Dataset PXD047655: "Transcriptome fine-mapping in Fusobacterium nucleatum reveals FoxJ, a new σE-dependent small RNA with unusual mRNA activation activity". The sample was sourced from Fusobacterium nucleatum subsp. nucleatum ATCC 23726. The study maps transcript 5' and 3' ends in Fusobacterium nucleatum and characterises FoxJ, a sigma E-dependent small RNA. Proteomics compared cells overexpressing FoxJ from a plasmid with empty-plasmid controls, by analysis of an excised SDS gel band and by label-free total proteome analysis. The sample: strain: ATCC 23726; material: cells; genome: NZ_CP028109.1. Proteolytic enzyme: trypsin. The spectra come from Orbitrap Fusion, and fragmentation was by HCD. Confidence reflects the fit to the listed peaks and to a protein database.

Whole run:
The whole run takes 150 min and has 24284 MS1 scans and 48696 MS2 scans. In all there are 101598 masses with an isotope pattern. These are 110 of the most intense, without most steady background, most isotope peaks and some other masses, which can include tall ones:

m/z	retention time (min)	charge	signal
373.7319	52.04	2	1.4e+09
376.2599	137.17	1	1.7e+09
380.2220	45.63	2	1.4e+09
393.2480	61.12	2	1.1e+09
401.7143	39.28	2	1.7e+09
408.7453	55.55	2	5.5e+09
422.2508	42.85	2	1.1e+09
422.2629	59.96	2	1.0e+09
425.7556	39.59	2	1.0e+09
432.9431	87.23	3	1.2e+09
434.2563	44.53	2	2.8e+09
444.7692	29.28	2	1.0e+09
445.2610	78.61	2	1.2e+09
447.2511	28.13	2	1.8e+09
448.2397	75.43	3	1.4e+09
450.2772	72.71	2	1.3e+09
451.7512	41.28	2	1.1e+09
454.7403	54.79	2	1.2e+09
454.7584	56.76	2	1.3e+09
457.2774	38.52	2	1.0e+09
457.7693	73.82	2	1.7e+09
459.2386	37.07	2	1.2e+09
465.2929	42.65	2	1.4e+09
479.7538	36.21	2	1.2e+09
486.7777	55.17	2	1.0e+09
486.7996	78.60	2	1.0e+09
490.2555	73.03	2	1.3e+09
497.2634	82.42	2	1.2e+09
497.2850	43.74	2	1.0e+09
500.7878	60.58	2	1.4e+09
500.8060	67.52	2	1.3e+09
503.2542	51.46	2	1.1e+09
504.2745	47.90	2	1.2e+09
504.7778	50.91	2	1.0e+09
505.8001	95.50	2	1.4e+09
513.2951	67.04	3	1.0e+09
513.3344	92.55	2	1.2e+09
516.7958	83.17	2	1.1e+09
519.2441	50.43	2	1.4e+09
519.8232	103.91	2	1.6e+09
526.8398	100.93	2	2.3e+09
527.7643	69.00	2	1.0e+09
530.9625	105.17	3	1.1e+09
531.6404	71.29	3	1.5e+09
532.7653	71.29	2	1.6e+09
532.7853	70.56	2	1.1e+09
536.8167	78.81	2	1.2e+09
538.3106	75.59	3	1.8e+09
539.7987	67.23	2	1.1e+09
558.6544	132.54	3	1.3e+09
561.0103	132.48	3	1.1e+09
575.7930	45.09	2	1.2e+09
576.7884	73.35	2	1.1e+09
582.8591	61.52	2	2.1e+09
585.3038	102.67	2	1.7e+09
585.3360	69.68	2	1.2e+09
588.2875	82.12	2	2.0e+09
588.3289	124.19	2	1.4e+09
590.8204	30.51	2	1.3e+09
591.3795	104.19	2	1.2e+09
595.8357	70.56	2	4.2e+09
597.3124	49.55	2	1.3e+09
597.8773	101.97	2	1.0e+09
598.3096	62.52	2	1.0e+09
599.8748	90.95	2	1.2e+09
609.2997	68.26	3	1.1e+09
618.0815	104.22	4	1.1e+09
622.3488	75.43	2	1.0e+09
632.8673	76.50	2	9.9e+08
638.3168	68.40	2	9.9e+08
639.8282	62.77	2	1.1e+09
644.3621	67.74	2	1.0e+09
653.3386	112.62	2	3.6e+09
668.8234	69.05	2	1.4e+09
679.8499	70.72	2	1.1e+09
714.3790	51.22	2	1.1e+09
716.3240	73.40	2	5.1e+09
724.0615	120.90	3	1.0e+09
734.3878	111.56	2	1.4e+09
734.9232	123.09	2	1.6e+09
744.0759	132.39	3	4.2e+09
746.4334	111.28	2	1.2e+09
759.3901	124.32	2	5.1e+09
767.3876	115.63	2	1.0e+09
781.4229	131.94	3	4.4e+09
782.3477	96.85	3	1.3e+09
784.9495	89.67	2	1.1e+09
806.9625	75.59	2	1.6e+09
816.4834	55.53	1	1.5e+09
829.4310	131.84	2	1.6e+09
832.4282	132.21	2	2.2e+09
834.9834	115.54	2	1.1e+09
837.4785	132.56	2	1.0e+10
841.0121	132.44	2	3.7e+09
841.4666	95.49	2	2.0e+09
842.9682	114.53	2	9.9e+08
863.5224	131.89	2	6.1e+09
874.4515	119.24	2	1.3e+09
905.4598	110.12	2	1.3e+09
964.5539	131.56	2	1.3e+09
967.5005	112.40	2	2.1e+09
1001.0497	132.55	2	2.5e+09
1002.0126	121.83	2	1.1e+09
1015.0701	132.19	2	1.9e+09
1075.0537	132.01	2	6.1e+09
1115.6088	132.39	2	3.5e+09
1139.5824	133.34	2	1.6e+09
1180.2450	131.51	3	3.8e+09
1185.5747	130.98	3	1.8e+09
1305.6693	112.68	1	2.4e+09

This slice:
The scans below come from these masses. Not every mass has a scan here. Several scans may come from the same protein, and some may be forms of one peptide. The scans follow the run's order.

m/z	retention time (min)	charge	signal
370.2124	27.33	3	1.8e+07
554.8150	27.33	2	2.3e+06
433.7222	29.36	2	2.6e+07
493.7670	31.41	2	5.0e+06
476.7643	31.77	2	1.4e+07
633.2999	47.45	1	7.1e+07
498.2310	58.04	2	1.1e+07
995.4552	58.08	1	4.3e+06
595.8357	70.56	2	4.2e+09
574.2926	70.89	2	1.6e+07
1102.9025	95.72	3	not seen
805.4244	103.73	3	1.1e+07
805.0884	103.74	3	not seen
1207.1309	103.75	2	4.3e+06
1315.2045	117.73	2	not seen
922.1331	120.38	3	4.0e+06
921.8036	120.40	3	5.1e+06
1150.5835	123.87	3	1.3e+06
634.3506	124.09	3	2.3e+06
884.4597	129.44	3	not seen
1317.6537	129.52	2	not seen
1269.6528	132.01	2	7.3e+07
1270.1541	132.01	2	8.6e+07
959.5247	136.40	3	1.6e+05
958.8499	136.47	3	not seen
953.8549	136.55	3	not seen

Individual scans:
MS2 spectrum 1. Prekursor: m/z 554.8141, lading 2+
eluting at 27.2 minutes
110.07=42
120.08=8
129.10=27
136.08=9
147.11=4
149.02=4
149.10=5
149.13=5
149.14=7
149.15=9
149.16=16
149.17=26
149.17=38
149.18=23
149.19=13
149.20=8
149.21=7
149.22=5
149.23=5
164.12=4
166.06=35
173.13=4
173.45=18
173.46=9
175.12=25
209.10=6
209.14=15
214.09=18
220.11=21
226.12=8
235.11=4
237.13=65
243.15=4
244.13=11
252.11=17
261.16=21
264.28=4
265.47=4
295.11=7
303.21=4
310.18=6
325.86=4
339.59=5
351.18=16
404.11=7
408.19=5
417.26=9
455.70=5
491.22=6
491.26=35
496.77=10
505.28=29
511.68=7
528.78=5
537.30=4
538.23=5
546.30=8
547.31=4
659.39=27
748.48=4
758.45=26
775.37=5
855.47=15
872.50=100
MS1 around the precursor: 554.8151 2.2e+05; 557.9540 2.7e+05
Potential peptides:
- VHNVLENKR: firm
From: Dihydropteroate synthase (folP, D5RF44)
Peak assignments:
110.07 → imm(H)
175.12 → y1+
209.14 → a2+
237.13 → b2+
243.15 → internal NK
252.11 → internal HN
303.21 → y2+
351.18 → b3+
417.26 → y3+
496.77 → y8-NH3++
505.28 → y8++
546.30 → y4+
659.39 → y5+
758.45 → y6+
855.47 → y7-NH3+
872.50 → y7+

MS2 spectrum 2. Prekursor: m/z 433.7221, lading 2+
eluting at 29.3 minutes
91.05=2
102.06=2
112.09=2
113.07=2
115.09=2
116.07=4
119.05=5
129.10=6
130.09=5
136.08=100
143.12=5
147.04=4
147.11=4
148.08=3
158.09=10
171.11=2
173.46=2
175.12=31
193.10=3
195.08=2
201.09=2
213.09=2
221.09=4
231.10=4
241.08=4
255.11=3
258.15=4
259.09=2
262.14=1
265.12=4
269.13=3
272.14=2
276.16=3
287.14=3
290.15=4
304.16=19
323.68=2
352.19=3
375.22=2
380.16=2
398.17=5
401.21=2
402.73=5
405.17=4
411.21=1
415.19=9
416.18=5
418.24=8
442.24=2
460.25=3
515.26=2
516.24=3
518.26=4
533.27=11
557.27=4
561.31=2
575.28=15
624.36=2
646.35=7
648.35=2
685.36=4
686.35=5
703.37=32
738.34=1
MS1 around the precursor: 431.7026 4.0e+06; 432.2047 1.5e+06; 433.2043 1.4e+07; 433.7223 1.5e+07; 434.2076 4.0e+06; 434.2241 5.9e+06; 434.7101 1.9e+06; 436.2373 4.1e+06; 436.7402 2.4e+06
Potential peptides:
- YGIDRDK: firm
From: Dihydropteroate synthase (folP, D5RF44)
Peak assignments:
112.09 → imm(R-NH3)
129.10 → y1-H2O+
130.09 → y1-NH3+
136.08 → imm(Y)
143.12 → internal GI-CO
147.11 → y1+
171.11 → internal GI
193.10 → a2+
221.09 → b2+
262.14 → y2+
272.14 → internal DR
323.68 → y5++
352.19 → y6++
401.21 → y3-NH3+
418.24 → y3+
442.24 → internal GIDR
515.26 → y4-H2O+
516.24 → y4-NH3+
533.27 → y4+
646.35 → y5+
685.36 → y6-H2O+
686.35 → y6-NH3+
703.37 → y6+

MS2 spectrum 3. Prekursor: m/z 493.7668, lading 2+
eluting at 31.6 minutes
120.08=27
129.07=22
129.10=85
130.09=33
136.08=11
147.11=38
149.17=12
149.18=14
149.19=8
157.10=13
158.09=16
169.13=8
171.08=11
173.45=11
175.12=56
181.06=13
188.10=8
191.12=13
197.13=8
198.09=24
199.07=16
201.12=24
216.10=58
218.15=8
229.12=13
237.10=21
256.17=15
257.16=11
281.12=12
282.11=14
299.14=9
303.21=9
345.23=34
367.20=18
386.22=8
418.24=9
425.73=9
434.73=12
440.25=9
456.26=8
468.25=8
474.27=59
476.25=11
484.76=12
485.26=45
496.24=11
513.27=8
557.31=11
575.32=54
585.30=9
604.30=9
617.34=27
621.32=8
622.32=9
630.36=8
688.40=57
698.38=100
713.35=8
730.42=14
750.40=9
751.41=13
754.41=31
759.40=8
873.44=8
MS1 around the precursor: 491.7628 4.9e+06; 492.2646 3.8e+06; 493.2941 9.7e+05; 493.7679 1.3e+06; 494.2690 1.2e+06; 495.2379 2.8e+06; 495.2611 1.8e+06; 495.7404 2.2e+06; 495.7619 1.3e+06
Potential peptides:
- LNEINEVR: fair
From: Protein CR006 P-loop domain-containing protein (EII28_01915, A0A3P1VUV8), if the peptide is right
Peak assignments:
158.09 → y1-NH3+
175.12 → y1+
257.16 → y2-NH3+
484.76 → parent-H2O++
485.26 → parent-NH3++
630.36 → y5+
713.35 → b6+
759.40 → y6+
873.44 → y7+

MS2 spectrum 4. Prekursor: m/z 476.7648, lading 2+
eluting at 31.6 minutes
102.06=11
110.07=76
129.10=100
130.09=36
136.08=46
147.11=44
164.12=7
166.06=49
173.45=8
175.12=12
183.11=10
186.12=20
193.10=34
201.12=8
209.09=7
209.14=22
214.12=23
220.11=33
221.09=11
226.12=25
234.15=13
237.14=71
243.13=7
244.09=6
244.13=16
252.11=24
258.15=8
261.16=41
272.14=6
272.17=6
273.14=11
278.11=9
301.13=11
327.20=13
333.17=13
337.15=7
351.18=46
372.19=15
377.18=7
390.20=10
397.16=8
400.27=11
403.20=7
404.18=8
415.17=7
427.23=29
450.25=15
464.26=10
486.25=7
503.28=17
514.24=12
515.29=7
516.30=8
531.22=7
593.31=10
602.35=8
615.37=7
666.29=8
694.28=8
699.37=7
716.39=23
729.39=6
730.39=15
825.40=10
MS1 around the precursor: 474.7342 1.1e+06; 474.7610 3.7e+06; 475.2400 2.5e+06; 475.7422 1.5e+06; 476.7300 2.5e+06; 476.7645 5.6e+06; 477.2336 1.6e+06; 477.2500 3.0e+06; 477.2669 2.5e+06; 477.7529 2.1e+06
Compared with scan 1, this peptide measures about 156.10 Da lighter. Recurring here: scan 1's b2+ and b3+. Shifted by that mass: scan 1's y2+ to 147.11 (y1+ here), y3+ to 261.16 (y2+ here), y4+ to 390.20 (y3+ here), y5+ to 503.28 (y4+ here), y6+ to 602.35 (y5+ here).
Potential peptides:
- VHNVLENK: firm
From: Dihydropteroate synthase (folP, D5RF44)
Peak assignments:
102.06 → imm(E)
110.07 → imm(H)
129.10 → y1-H2O+
130.09 → y1-NH3+
147.11 → y1+
186.12 → internal NV-CO
209.14 → a2+
214.12 → internal NV
237.14 → b2+
243.13 → internal LE
244.09 → internal EN
244.13 → y2-NH3+
252.11 → internal HN
261.16 → y2+
327.20 → internal NVL
333.17 → b3-H2O+
351.18 → b3+
372.19 → y3-H2O+
390.20 → y3+
427.23 → y7++
450.25 → b4+
464.26 → internal HNVL
503.28 → y4+
602.35 → y5+
699.37 → y6-NH3+
716.39 → y6+

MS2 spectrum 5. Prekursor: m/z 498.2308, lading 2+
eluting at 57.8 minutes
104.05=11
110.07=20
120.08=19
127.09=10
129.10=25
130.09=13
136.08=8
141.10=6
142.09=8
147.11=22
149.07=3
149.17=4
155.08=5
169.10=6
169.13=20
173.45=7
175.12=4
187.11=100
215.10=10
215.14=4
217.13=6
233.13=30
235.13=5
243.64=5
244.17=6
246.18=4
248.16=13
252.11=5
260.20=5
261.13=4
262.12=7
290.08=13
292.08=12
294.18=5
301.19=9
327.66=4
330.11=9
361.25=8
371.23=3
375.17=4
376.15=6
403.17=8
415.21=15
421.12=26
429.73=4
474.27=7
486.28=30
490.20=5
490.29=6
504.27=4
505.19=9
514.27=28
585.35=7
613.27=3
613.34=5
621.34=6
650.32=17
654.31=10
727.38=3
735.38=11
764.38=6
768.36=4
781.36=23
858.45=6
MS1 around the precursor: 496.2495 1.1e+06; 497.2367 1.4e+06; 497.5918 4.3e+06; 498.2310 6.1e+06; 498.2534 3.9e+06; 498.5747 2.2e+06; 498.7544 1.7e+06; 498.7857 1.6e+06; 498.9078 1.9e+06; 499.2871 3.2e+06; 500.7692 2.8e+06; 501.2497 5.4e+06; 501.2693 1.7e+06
Potential peptides:
- DVMC[+57.0215]EITK: firm
From: a variant or close relative of CinA-like protein (FN1929, Q8RHR9)
Peak assignments:
104.05 → imm(M)
129.10 → y1-H2O+
130.09 → y1-NH3+
147.11 → y1+
187.11 → a2+
215.10 → b2+
248.16 → y2+
361.25 → y3+
403.17 → internal C[+57.0215]EI
421.12 → internal MC[+57.0215]E
490.29 → y4+
650.32 → y5+
781.36 → y6+

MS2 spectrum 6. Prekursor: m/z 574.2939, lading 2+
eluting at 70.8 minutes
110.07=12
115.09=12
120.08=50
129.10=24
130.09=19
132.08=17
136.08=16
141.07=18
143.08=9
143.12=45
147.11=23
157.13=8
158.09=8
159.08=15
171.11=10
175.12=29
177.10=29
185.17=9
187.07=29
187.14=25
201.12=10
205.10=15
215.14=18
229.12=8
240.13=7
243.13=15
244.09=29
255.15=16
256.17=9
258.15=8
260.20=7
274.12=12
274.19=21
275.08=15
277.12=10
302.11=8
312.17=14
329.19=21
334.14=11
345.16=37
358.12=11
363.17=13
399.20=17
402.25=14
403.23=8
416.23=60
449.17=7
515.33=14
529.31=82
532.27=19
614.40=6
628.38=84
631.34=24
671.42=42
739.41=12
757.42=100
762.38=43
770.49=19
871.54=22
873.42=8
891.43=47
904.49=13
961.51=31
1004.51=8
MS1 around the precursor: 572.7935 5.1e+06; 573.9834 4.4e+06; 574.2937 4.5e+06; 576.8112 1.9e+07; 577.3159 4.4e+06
Potential peptides:
- ADGFEVISGPR: firm
From: Glyoxalase family protein (gloA2, D5RAF0)
Peak assignments:
120.08 → imm(F)
158.09 → y1-NH3+
159.08 → a2+
175.12 → y1+
177.10 → internal GF-CO
187.07 → b2+
201.12 → internal IS
205.10 → internal GF
229.12 → internal EV
240.13 → internal ISG-H2O
244.09 → b3+
255.15 → y2-NH3+
258.15 → internal ISG
277.12 → internal FE
312.17 → y3-NH3+
329.19 → y3+
334.14 → internal GFE
399.20 → y4-NH3+
416.23 → y4+
449.17 → internal DGFE
529.31 → y5+
628.38 → y6+
739.41 → y7-H2O+
757.42 → y7+
904.49 → y8+
961.51 → y9+
Probable second peptide in the scan: AAIEMVEEVR/2 at m/z 573.80, with b2+ 143.08, b3+ 256.17, y2+ 274.19, y3+ 403.23, y4+ 532.27, y5+ 631.34, y6+ 762.38, y7+ 891.43, y8+ 1004.51

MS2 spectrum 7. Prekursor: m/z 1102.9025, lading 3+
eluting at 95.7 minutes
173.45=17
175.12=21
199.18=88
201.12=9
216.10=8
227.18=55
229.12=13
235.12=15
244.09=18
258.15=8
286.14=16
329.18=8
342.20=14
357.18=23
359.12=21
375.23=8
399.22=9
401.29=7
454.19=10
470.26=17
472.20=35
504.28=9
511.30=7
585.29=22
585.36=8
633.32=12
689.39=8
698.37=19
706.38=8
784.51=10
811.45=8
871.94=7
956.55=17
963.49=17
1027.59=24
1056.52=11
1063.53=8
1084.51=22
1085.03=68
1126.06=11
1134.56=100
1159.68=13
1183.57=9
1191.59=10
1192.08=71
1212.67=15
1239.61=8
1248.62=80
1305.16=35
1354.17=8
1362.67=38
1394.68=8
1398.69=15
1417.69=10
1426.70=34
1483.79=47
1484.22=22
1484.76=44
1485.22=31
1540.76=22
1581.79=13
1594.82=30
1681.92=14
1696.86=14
Potential peptides:
- LILDGADIIDVGGESTRPGHVQITSEEEISR: firm
From: Dihydropteroate synthase (folP, D5RF44)
Peak assignments:
175.12 → y1+
199.18 → a2+
201.12 → internal IS
227.18 → b2+
229.12 → internal LD
244.09 → internal DGA
286.14 → internal LDG
342.20 → internal ILD
357.18 → internal LDGA
359.12 → internal DGAD
375.23 → y3+
399.22 → internal ILDG
504.28 → y4+
633.32 → y5+
698.37 → b7+
811.45 → b8+
963.49 → y17++
1056.52 → y19++
1063.53 → y9+
1085.03 → y20++
1126.06 → y21-NH3++
1134.56 → y21++
1183.57 → y22-NH3++
1191.59 → y10+
1192.08 → y22++
1239.61 → y23-H2O++
1248.62 → y23++
1305.16 → y24++
1354.17 → y25-NH3++
1362.67 → y25++
1417.69 → y27-H2O++
1426.70 → y27++
1484.22 → y28++
1540.76 → y29++
1581.79 → y14+

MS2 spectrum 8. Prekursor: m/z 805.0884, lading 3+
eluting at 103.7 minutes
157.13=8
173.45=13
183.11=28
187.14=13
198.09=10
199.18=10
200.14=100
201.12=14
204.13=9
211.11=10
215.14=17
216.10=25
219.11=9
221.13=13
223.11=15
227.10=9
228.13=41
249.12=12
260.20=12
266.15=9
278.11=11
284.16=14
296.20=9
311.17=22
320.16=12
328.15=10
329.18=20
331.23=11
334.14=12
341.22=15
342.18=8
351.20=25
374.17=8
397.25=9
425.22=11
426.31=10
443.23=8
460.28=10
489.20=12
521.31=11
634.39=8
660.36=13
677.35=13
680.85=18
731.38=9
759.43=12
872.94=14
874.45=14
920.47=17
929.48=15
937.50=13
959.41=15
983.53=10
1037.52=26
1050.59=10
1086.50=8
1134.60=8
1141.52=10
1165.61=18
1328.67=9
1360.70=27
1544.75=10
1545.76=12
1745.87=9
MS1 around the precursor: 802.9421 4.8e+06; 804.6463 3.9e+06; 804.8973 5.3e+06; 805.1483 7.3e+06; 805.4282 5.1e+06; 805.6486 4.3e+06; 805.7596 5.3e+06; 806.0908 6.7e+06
Potential peptides:
- NLNTIISIDTYKYDVAEEAIK: firm
From: Dihydropteroate synthase (folP, D5RF44)
Peak assignments:
200.14 → a2+
211.11 → b2-NH3+
228.13 → b2+
260.20 → y2+
311.17 → internal LNT-H2O
329.18 → internal LNT
331.23 → y3+
342.18 → b3+
425.22 → b4-H2O+
443.23 → b4+
460.28 → y4+
660.36 → y6+
759.43 → y7+
872.94 → y15++
874.45 → y8+
920.47 → y16-H2O++
929.48 → y16++
1037.52 → y9+
1165.61 → y10+
1328.67 → y11+
1544.75 → y13+
1545.76 → y13+ isotope

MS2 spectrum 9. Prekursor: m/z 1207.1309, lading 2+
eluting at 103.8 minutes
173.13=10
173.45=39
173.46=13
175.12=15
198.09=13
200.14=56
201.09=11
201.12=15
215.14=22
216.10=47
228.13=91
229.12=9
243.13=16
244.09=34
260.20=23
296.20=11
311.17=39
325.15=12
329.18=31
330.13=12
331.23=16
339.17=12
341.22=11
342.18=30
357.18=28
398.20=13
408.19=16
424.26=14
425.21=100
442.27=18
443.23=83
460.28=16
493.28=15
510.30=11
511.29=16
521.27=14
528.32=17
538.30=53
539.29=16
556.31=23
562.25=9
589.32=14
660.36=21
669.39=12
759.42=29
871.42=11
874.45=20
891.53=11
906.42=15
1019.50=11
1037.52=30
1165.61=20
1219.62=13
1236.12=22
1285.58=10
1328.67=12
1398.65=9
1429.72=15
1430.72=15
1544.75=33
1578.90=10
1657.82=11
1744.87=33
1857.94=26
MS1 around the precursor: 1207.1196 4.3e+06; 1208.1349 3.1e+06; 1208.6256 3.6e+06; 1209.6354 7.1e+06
The same neutral mass as scan 8, in a different charge state and at about the same time. Recurring here: that scan's y4+, y6+, y7+, y8+, y9+, y10+, y11+ and y13+.
Potential peptides:
- NLNTIISIDTYKYDVAEEAIK: firm
From: Dihydropteroate synthase (folP, D5RF44)
Peak assignments:
173.13 → internal IS-CO
198.09 → internal NT-H2O
200.14 → a2+
201.09 → internal AE
201.12 → internal IS
215.14 → internal TI
216.10 → internal NT
228.13 → b2+
229.12 → internal ID
260.20 → y2+
311.17 → internal LNT-H2O
325.15 → b3-NH3+
329.18 → internal LNT
330.13 → internal AEE
331.23 → y3+
342.18 → b3+
425.21 → b4-H2O+
442.27 → y4-H2O+
443.23 → b4+
460.28 → y4+
528.32 → a5+
538.30 → b5-H2O+
539.29 → b5-NH3+
556.31 → b5+
589.32 → y5+
660.36 → y6+
669.39 → b6+
759.42 → y7+
874.45 → y8+
1019.50 → y9-H2O+
1037.52 → y9+
1165.61 → y10+
1328.67 → y11+
1429.72 → y12+
1430.72 → y12+ isotope
1544.75 → y13+
1657.82 → y14+
1744.87 → y15+
1857.94 → y16+

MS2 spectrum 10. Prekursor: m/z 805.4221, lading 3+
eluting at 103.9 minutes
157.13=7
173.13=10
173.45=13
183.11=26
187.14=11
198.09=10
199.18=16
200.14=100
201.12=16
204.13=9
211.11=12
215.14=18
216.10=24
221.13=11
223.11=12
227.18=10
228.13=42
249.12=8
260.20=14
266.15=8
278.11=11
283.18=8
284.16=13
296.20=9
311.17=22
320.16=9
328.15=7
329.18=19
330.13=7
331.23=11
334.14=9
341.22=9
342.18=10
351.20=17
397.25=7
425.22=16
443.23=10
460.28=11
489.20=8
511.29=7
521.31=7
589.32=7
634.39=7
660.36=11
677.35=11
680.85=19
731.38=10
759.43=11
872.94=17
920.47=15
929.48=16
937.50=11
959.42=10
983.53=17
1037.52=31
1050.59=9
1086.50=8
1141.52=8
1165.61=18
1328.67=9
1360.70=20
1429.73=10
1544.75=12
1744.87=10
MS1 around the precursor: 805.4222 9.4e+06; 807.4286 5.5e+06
Potential peptides:
- NLNTIISIDTYKYDVAEEAIK isolated at M+1: good
From: Dihydropteroate synthase (folP, D5RF44)
Peak assignments:
173.13 → internal IS-CO
183.11 → internal IS-H2O
187.14 → internal TI-CO
198.09 → internal NT-H2O
199.18 → internal II-CO
200.14 → a2+
201.12 → internal IS
211.11 → b2-NH3+
215.14 → internal TI
216.10 → internal NT
227.18 → internal II
228.13 → b2+
260.20 → y2+
311.17 → internal LNT-H2O
329.18 → internal LNT
330.13 → internal AEE
331.23 → y3+
342.18 → b3+
425.22 → b4-H2O+
443.23 → b4+
460.28 → y4+
589.32 → y5+
660.36 → y6+
759.43 → y7+
872.94 → y15++
920.47 → y16-H2O++
929.48 → y16++
1037.52 → y9+
1165.61 → y10+
1328.67 → y11+
1429.73 → y12+
1544.75 → y13+
1744.87 → y15+

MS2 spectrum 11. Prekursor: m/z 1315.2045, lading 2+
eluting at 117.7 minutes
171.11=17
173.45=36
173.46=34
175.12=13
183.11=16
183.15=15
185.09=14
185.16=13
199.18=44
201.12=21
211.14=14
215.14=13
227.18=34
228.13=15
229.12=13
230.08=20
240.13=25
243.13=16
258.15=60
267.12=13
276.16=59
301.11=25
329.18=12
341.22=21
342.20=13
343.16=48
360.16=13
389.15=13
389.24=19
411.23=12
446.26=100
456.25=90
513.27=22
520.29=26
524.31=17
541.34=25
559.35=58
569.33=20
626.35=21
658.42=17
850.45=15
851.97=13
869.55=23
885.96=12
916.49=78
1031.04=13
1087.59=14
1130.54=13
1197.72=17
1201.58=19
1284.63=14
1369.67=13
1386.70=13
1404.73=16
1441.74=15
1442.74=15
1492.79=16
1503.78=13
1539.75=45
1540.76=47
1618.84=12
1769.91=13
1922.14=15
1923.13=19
Potential peptides:
- LLNDLPFDERVEGTVATTVIGIEK: good
From: Dihydropteroate synthase (folP, D5RF44)
Peak assignments:
199.18 → a2+
227.18 → b2+
258.15 → y2-H2O+
276.16 → y2+
329.18 → internal GTVA
341.22 → b3+
343.16 → internal LND
360.16 → internal PFD
389.24 → y3+
446.26 → y4+
456.25 → b4+
541.34 → y5-H2O+
559.35 → y5+
569.33 → b5+
658.42 → y6+
1031.04 → y19++
1087.59 → y20++
1441.74 → b12+
1442.74 → b12+ isotope
1769.91 → b16+

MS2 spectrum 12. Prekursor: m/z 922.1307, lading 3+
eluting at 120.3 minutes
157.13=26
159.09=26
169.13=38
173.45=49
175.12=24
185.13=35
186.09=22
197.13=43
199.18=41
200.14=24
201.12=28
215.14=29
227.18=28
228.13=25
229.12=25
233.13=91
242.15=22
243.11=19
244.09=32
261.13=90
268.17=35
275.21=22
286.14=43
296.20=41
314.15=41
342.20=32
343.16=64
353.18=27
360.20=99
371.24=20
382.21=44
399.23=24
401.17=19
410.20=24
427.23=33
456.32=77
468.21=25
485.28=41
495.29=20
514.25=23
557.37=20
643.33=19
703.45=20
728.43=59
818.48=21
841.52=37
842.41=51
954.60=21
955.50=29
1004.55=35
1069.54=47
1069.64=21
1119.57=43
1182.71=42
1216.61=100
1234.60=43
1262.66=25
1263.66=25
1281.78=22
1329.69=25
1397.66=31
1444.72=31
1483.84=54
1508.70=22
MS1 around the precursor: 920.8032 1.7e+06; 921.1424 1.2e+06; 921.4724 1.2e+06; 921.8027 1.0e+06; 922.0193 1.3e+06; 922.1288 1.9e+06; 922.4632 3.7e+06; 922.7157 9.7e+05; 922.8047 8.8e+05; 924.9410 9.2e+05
Potential peptides:
- AGANIINDIWGLQYDN[+0.9840]GEMAELVKK isolated at M+1: good
From: Dihydropteroate synthase (folP, D5RF44)
Peak assignments:
159.09 → imm(W)
275.21 → y2+
314.15 → b4+
399.23 → a5+
410.20 → b5-NH3+
427.23 → b5+
818.48 → y7+
1004.55 → y9+
1119.57 → y10+
1234.60 → y11+
1397.66 → y12+
1508.70 → y13-NH3+

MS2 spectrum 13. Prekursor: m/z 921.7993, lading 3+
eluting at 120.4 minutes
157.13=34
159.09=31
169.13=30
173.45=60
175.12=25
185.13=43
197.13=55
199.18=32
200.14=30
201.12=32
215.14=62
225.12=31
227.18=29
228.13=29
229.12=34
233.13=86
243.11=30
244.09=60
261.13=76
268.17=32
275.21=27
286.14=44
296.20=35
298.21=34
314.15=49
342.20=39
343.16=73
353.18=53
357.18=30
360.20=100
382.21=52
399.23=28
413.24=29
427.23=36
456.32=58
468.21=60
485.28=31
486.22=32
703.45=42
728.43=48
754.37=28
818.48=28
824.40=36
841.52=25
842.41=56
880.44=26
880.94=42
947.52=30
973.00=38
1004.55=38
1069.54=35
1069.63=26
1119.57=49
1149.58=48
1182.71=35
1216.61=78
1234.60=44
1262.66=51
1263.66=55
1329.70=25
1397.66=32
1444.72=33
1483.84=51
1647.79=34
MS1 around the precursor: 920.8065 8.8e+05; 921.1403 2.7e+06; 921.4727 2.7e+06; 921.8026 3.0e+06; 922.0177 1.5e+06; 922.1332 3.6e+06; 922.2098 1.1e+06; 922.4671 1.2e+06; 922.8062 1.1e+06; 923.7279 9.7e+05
Potential peptides:
- AGANIINDIWGLQYDN[+0.9840]GEMAELVKK: good
From: Dihydropteroate synthase (folP, D5RF44)
Peak assignments:
159.09 → imm(W)
275.21 → y2+
314.15 → b4+
399.23 → a5+
427.23 → b5+
818.48 → y7+
947.52 → y8+
1004.55 → y9+
1119.57 → y10+
1234.60 → y11+
1397.66 → y12+

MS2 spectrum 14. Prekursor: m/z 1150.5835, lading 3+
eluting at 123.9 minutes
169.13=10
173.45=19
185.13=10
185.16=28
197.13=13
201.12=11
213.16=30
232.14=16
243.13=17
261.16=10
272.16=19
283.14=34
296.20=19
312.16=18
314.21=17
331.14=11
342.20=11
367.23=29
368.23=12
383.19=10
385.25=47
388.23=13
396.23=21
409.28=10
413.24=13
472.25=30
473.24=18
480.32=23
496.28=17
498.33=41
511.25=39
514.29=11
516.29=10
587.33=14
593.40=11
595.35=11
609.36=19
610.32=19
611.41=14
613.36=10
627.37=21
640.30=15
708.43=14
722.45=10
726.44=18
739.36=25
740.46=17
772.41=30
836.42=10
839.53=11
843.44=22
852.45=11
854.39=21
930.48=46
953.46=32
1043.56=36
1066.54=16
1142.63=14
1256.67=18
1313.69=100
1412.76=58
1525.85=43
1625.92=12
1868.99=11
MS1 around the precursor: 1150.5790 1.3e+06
Potential peptides: no peptide assigned

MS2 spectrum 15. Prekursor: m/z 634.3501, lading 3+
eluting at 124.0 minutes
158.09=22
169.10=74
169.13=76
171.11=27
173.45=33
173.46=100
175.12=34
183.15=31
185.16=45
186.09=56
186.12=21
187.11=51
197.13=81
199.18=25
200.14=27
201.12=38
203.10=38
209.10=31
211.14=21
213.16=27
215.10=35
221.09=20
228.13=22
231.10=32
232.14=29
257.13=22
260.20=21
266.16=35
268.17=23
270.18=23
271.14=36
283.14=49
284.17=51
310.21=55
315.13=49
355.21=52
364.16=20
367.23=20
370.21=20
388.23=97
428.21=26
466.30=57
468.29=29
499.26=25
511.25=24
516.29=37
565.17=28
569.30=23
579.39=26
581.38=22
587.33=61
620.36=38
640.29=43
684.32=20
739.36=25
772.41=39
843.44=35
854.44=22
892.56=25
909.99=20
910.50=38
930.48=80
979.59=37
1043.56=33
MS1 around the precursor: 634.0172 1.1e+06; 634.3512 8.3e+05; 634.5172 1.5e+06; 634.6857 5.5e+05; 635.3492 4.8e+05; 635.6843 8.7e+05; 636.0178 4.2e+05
Potential peptides: unassigned

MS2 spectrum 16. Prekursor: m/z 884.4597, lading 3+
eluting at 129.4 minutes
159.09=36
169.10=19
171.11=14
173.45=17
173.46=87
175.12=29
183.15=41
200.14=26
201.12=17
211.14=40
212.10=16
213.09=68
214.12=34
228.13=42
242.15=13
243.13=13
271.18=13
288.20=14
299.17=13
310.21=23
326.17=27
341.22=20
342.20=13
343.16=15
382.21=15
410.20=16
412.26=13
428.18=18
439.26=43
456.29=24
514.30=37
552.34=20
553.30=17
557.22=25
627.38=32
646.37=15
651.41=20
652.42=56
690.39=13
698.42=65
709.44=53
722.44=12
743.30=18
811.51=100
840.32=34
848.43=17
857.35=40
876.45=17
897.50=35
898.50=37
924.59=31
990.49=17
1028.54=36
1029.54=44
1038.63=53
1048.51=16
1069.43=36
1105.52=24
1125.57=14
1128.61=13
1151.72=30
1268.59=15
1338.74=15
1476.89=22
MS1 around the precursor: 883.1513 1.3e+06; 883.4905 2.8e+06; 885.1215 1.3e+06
Potential peptides:
- AGANIINDIWGLQYDKGEMAELVK isolated at M+3: tentative
From: a variant or close relative of Dihydropteroate synthase (folP, D5RF44), if the peptide is right
Peak assignments:
159.09 → imm(W)
410.20 → b5-NH3+
690.39 → y6+
876.45 → y8+
1125.57 → b11+

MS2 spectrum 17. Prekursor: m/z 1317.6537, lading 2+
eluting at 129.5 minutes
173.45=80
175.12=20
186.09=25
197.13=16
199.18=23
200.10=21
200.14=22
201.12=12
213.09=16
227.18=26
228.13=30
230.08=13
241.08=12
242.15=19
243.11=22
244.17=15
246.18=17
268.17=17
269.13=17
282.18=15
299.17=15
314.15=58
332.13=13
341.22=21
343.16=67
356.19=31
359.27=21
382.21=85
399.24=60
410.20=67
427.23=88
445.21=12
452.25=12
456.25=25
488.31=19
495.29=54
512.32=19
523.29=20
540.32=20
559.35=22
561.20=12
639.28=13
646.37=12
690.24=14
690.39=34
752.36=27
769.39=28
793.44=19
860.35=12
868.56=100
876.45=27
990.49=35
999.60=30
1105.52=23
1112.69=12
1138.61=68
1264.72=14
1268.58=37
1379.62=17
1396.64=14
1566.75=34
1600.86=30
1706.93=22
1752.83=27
Against scan 13, the neutral mass is about 129.08 Da lighter. Recurring here: scan 13's b4+ and b5+. Shifted by that mass: scan 13's y10+ to 990.49 (y9+ here), y11+ to 1105.52 (y10+ here), y12+ to 1268.58 (y11+ here).
Potential peptides:
- AGANIINDIWGLQYDNGEMAELVK: firm
From: Dihydropteroate synthase (folP, D5RF44)
Peak assignments:
200.10 → b3+
243.11 → internal GAN
246.18 → y2+
299.17 → internal ANI
314.15 → b4+
332.13 → internal EMA
341.22 → internal NII
343.16 → internal IND
356.19 → internal GANI
359.27 → y3+
399.24 → a5+
410.20 → b5-NH3+
427.23 → b5+
445.21 → internal MAEL
456.25 → internal IIND
488.31 → y4+
512.32 → a6+
523.29 → b6-NH3+
540.32 → b6+
559.35 → y5+
690.39 → y6+
752.36 → b8-NH3+
769.39 → b8+
876.45 → y8+
990.49 → y9+
1105.52 → y10+
1268.58 → y11+
1379.62 → y12-NH3+
1396.64 → y12+
1566.75 → y14+
1752.83 → y15+

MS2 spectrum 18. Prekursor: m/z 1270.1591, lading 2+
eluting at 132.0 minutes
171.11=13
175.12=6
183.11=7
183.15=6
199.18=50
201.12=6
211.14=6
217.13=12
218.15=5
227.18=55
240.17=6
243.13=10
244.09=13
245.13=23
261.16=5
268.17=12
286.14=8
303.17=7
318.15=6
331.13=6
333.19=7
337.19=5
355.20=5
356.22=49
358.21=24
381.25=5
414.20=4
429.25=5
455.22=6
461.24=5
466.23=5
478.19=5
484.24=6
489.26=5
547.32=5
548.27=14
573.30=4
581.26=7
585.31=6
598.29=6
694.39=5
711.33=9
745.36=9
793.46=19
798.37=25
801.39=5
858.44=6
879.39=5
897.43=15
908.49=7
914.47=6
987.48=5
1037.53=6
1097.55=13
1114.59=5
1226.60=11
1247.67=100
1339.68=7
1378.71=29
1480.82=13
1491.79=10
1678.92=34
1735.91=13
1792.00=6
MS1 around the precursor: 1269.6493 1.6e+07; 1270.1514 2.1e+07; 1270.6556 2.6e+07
Potential peptides:
- LIEVPGISENFIESIVSYSNEAK isolated at M+1: good
From: CinA-like protein (FN1929, Q8RHR9)
Peak assignments:
199.18 → a2+
201.12 → y2-NH3+
218.15 → y2+
227.18 → b2+
268.17 → internal PGI
331.13 → internal SEN
355.20 → internal PGIS
356.22 → b3+
461.24 → y4+
478.19 → internal SENF
484.24 → internal PGISE
548.27 → y5+
598.29 → internal PGISEN
711.33 → y6+
798.37 → y7+
897.43 → y8+
1097.55 → y10+
1226.60 → y11+
1339.68 → y12+

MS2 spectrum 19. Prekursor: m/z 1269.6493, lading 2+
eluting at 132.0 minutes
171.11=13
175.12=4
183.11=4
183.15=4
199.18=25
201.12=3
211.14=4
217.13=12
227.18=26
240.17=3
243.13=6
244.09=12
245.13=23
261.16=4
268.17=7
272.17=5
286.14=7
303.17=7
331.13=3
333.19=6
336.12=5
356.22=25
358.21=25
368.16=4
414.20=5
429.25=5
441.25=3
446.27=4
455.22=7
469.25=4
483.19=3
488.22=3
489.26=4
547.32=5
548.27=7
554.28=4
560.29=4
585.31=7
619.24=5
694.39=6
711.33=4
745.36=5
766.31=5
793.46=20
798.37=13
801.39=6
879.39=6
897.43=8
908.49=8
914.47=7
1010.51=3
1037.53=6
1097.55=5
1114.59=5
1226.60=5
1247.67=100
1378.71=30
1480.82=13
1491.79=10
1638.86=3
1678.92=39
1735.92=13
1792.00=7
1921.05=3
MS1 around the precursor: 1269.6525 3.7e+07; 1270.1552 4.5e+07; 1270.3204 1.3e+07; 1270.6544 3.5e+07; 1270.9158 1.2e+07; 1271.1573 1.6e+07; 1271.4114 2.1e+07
Potential peptides:
- LIEVPGISENFIESIVSYSNEAK: good
From: CinA-like protein (FN1929, Q8RHR9)
Peak assignments:
199.18 → a2+
201.12 → y2-NH3+
227.18 → b2+
356.22 → b3+
548.27 → y5+
711.33 → y6+
798.37 → y7+
897.43 → y8+
1097.55 → y10+
1226.60 → y11+

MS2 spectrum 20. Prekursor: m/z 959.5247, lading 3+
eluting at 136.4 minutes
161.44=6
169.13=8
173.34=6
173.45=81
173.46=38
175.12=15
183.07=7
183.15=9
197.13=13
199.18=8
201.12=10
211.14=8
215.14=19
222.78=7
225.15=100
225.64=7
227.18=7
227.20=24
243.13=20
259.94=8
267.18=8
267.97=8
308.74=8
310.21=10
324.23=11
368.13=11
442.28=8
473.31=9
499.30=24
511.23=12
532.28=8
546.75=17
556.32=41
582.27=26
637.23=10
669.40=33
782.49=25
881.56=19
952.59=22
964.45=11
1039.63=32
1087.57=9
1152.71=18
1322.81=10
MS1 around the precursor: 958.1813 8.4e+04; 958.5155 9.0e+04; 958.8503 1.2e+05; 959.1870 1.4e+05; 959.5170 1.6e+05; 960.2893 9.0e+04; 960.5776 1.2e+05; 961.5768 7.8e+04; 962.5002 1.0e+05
Potential peptides:
- M[+15.9949]GYESAPLVGAAAATFGLISAVLIGGPLGR isolated at M+1: good
From: Sodium/glutamate symporter (gltS, Q8RI35)
Peak assignments:
175.12 → y1+
310.21 → internal PLV
368.13 → b3+
442.28 → y4+
499.30 → y5+
556.32 → y6+
637.23 → b6-H2O+
669.40 → y7+
782.49 → y8+
881.56 → y9+
952.59 → y10+
964.45 → b9+
1039.63 → y11+
1152.71 → y12+
1322.81 → y14+

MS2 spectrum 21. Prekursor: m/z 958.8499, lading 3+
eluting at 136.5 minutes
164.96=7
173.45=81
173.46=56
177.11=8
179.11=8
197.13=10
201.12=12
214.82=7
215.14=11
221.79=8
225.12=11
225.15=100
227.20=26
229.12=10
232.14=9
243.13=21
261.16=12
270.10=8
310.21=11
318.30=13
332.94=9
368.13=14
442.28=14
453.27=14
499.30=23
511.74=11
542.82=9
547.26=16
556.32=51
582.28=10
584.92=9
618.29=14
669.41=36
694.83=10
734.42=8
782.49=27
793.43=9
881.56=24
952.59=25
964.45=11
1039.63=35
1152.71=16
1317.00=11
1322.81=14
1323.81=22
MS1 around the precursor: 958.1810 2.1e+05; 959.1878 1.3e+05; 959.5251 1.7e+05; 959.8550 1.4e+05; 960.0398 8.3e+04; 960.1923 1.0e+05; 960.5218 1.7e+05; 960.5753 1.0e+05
Potential peptides:
- M[+15.9949]GYQSAPLVGAAAATFGLISAVLIGGPLGR: good
From: Sodium/glutamate symporter (gltS, A0AAX3MDS6)
Peak assignments:
232.14 → y2+
310.21 → internal PLV
368.13 → b3+
442.28 → y4+
499.30 → y5+
556.32 → y6+
669.41 → y7+
782.49 → y8+
881.56 → y9+
952.59 → y10+
1039.63 → y11+
1152.71 → y12+
1322.81 → y14+
1323.81 → y14+ isotope

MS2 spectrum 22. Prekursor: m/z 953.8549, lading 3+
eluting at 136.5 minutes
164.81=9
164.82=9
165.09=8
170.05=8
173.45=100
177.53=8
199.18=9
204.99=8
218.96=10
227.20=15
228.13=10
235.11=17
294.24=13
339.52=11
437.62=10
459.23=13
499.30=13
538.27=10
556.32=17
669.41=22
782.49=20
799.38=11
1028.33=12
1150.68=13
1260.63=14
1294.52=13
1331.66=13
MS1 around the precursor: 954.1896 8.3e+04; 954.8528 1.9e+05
Potential peptides:
- MGYESAPLVGAAAATFGLISAVLIGGPLGR: tentative
From: Sodium/glutamate symporter (gltS, Q8RI35), if the peptide is right
Peak assignments:
499.30 → y5+
556.32 → y6+
669.41 → y7+
782.49 → y8+

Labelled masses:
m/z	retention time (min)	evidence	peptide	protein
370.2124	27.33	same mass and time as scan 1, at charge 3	VHNVLENKR	folP
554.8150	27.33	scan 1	VHNVLENKR	folP
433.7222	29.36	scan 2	YGIDRDK	folP
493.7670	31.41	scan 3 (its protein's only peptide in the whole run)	LNEINEVR (uncertain)	Protein CR006 P-loop domain-containing protein (A0A3P1VUV8), if the peptide is right (rests on one peptide)
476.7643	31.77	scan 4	VHNVLENK	folP
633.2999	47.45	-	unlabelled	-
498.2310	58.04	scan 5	DVMC[+57.0215]EITK	a variant or close relative of FN1929
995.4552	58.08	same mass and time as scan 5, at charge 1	DVMC[+57.0215]EITK	a variant or close relative of FN1929
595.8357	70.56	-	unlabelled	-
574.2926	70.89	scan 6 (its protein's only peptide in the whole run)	ADGFEVISGPR	gloA2 (rests on one peptide)
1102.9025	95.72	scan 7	LILDGADIIDVGGESTRPGHVQITSEEEISR	folP
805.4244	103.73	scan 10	NLNTIISIDTYKYDVAEEAIK isolated at M+1	folP
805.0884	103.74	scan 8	NLNTIISIDTYKYDVAEEAIK	folP
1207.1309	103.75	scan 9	NLNTIISIDTYKYDVAEEAIK	folP
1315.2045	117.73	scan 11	LLNDLPFDERVEGTVATTVIGIEK	folP
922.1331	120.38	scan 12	AGANIINDIWGLQYDN[+0.9840]GEMAELVKK isolated at M+1	folP
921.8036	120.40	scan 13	AGANIINDIWGLQYDN[+0.9840]GEMAELVKK	folP
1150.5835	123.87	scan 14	unlabelled	-
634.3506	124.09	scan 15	unlabelled	-
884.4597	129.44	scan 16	AGANIINDIWGLQYDKGEMAELVK isolated at M+3 (uncertain)	a variant or close relative of folP, if the peptide is right
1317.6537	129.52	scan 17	AGANIINDIWGLQYDNGEMAELVK	folP
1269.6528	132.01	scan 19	LIEVPGISENFIESIVSYSNEAK	FN1929
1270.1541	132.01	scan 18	LIEVPGISENFIESIVSYSNEAK isolated at M+1	FN1929
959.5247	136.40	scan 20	M[+15.9949]GYESAPLVGAAAATFGLISAVLIGGPLGR isolated at M+1	gltS
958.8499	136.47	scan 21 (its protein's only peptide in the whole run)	M[+15.9949]GYQSAPLVGAAAATFGLISAVLIGGPLGR	gltS (rests on one peptide)
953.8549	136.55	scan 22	MGYESAPLVGAAAATFGLISAVLIGGPLGR (uncertain)	gltS, if the peptide is right

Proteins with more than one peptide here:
- Scans 1, 2, 4, 7, 8, 9, 10, 11, 12, 13 and 17: 8 peptides of Dihydropteroate synthase (folP, D5RF44). These scans cover residues 49-79, 90-135, 173-179, 224-247 and 254-262 of its 275 residues. Scan 16 may belong here too.
- Scans 5, 18 and 19: 2 peptides of CinA-like protein (FN1929, Q8RHR9) or of its close relatives.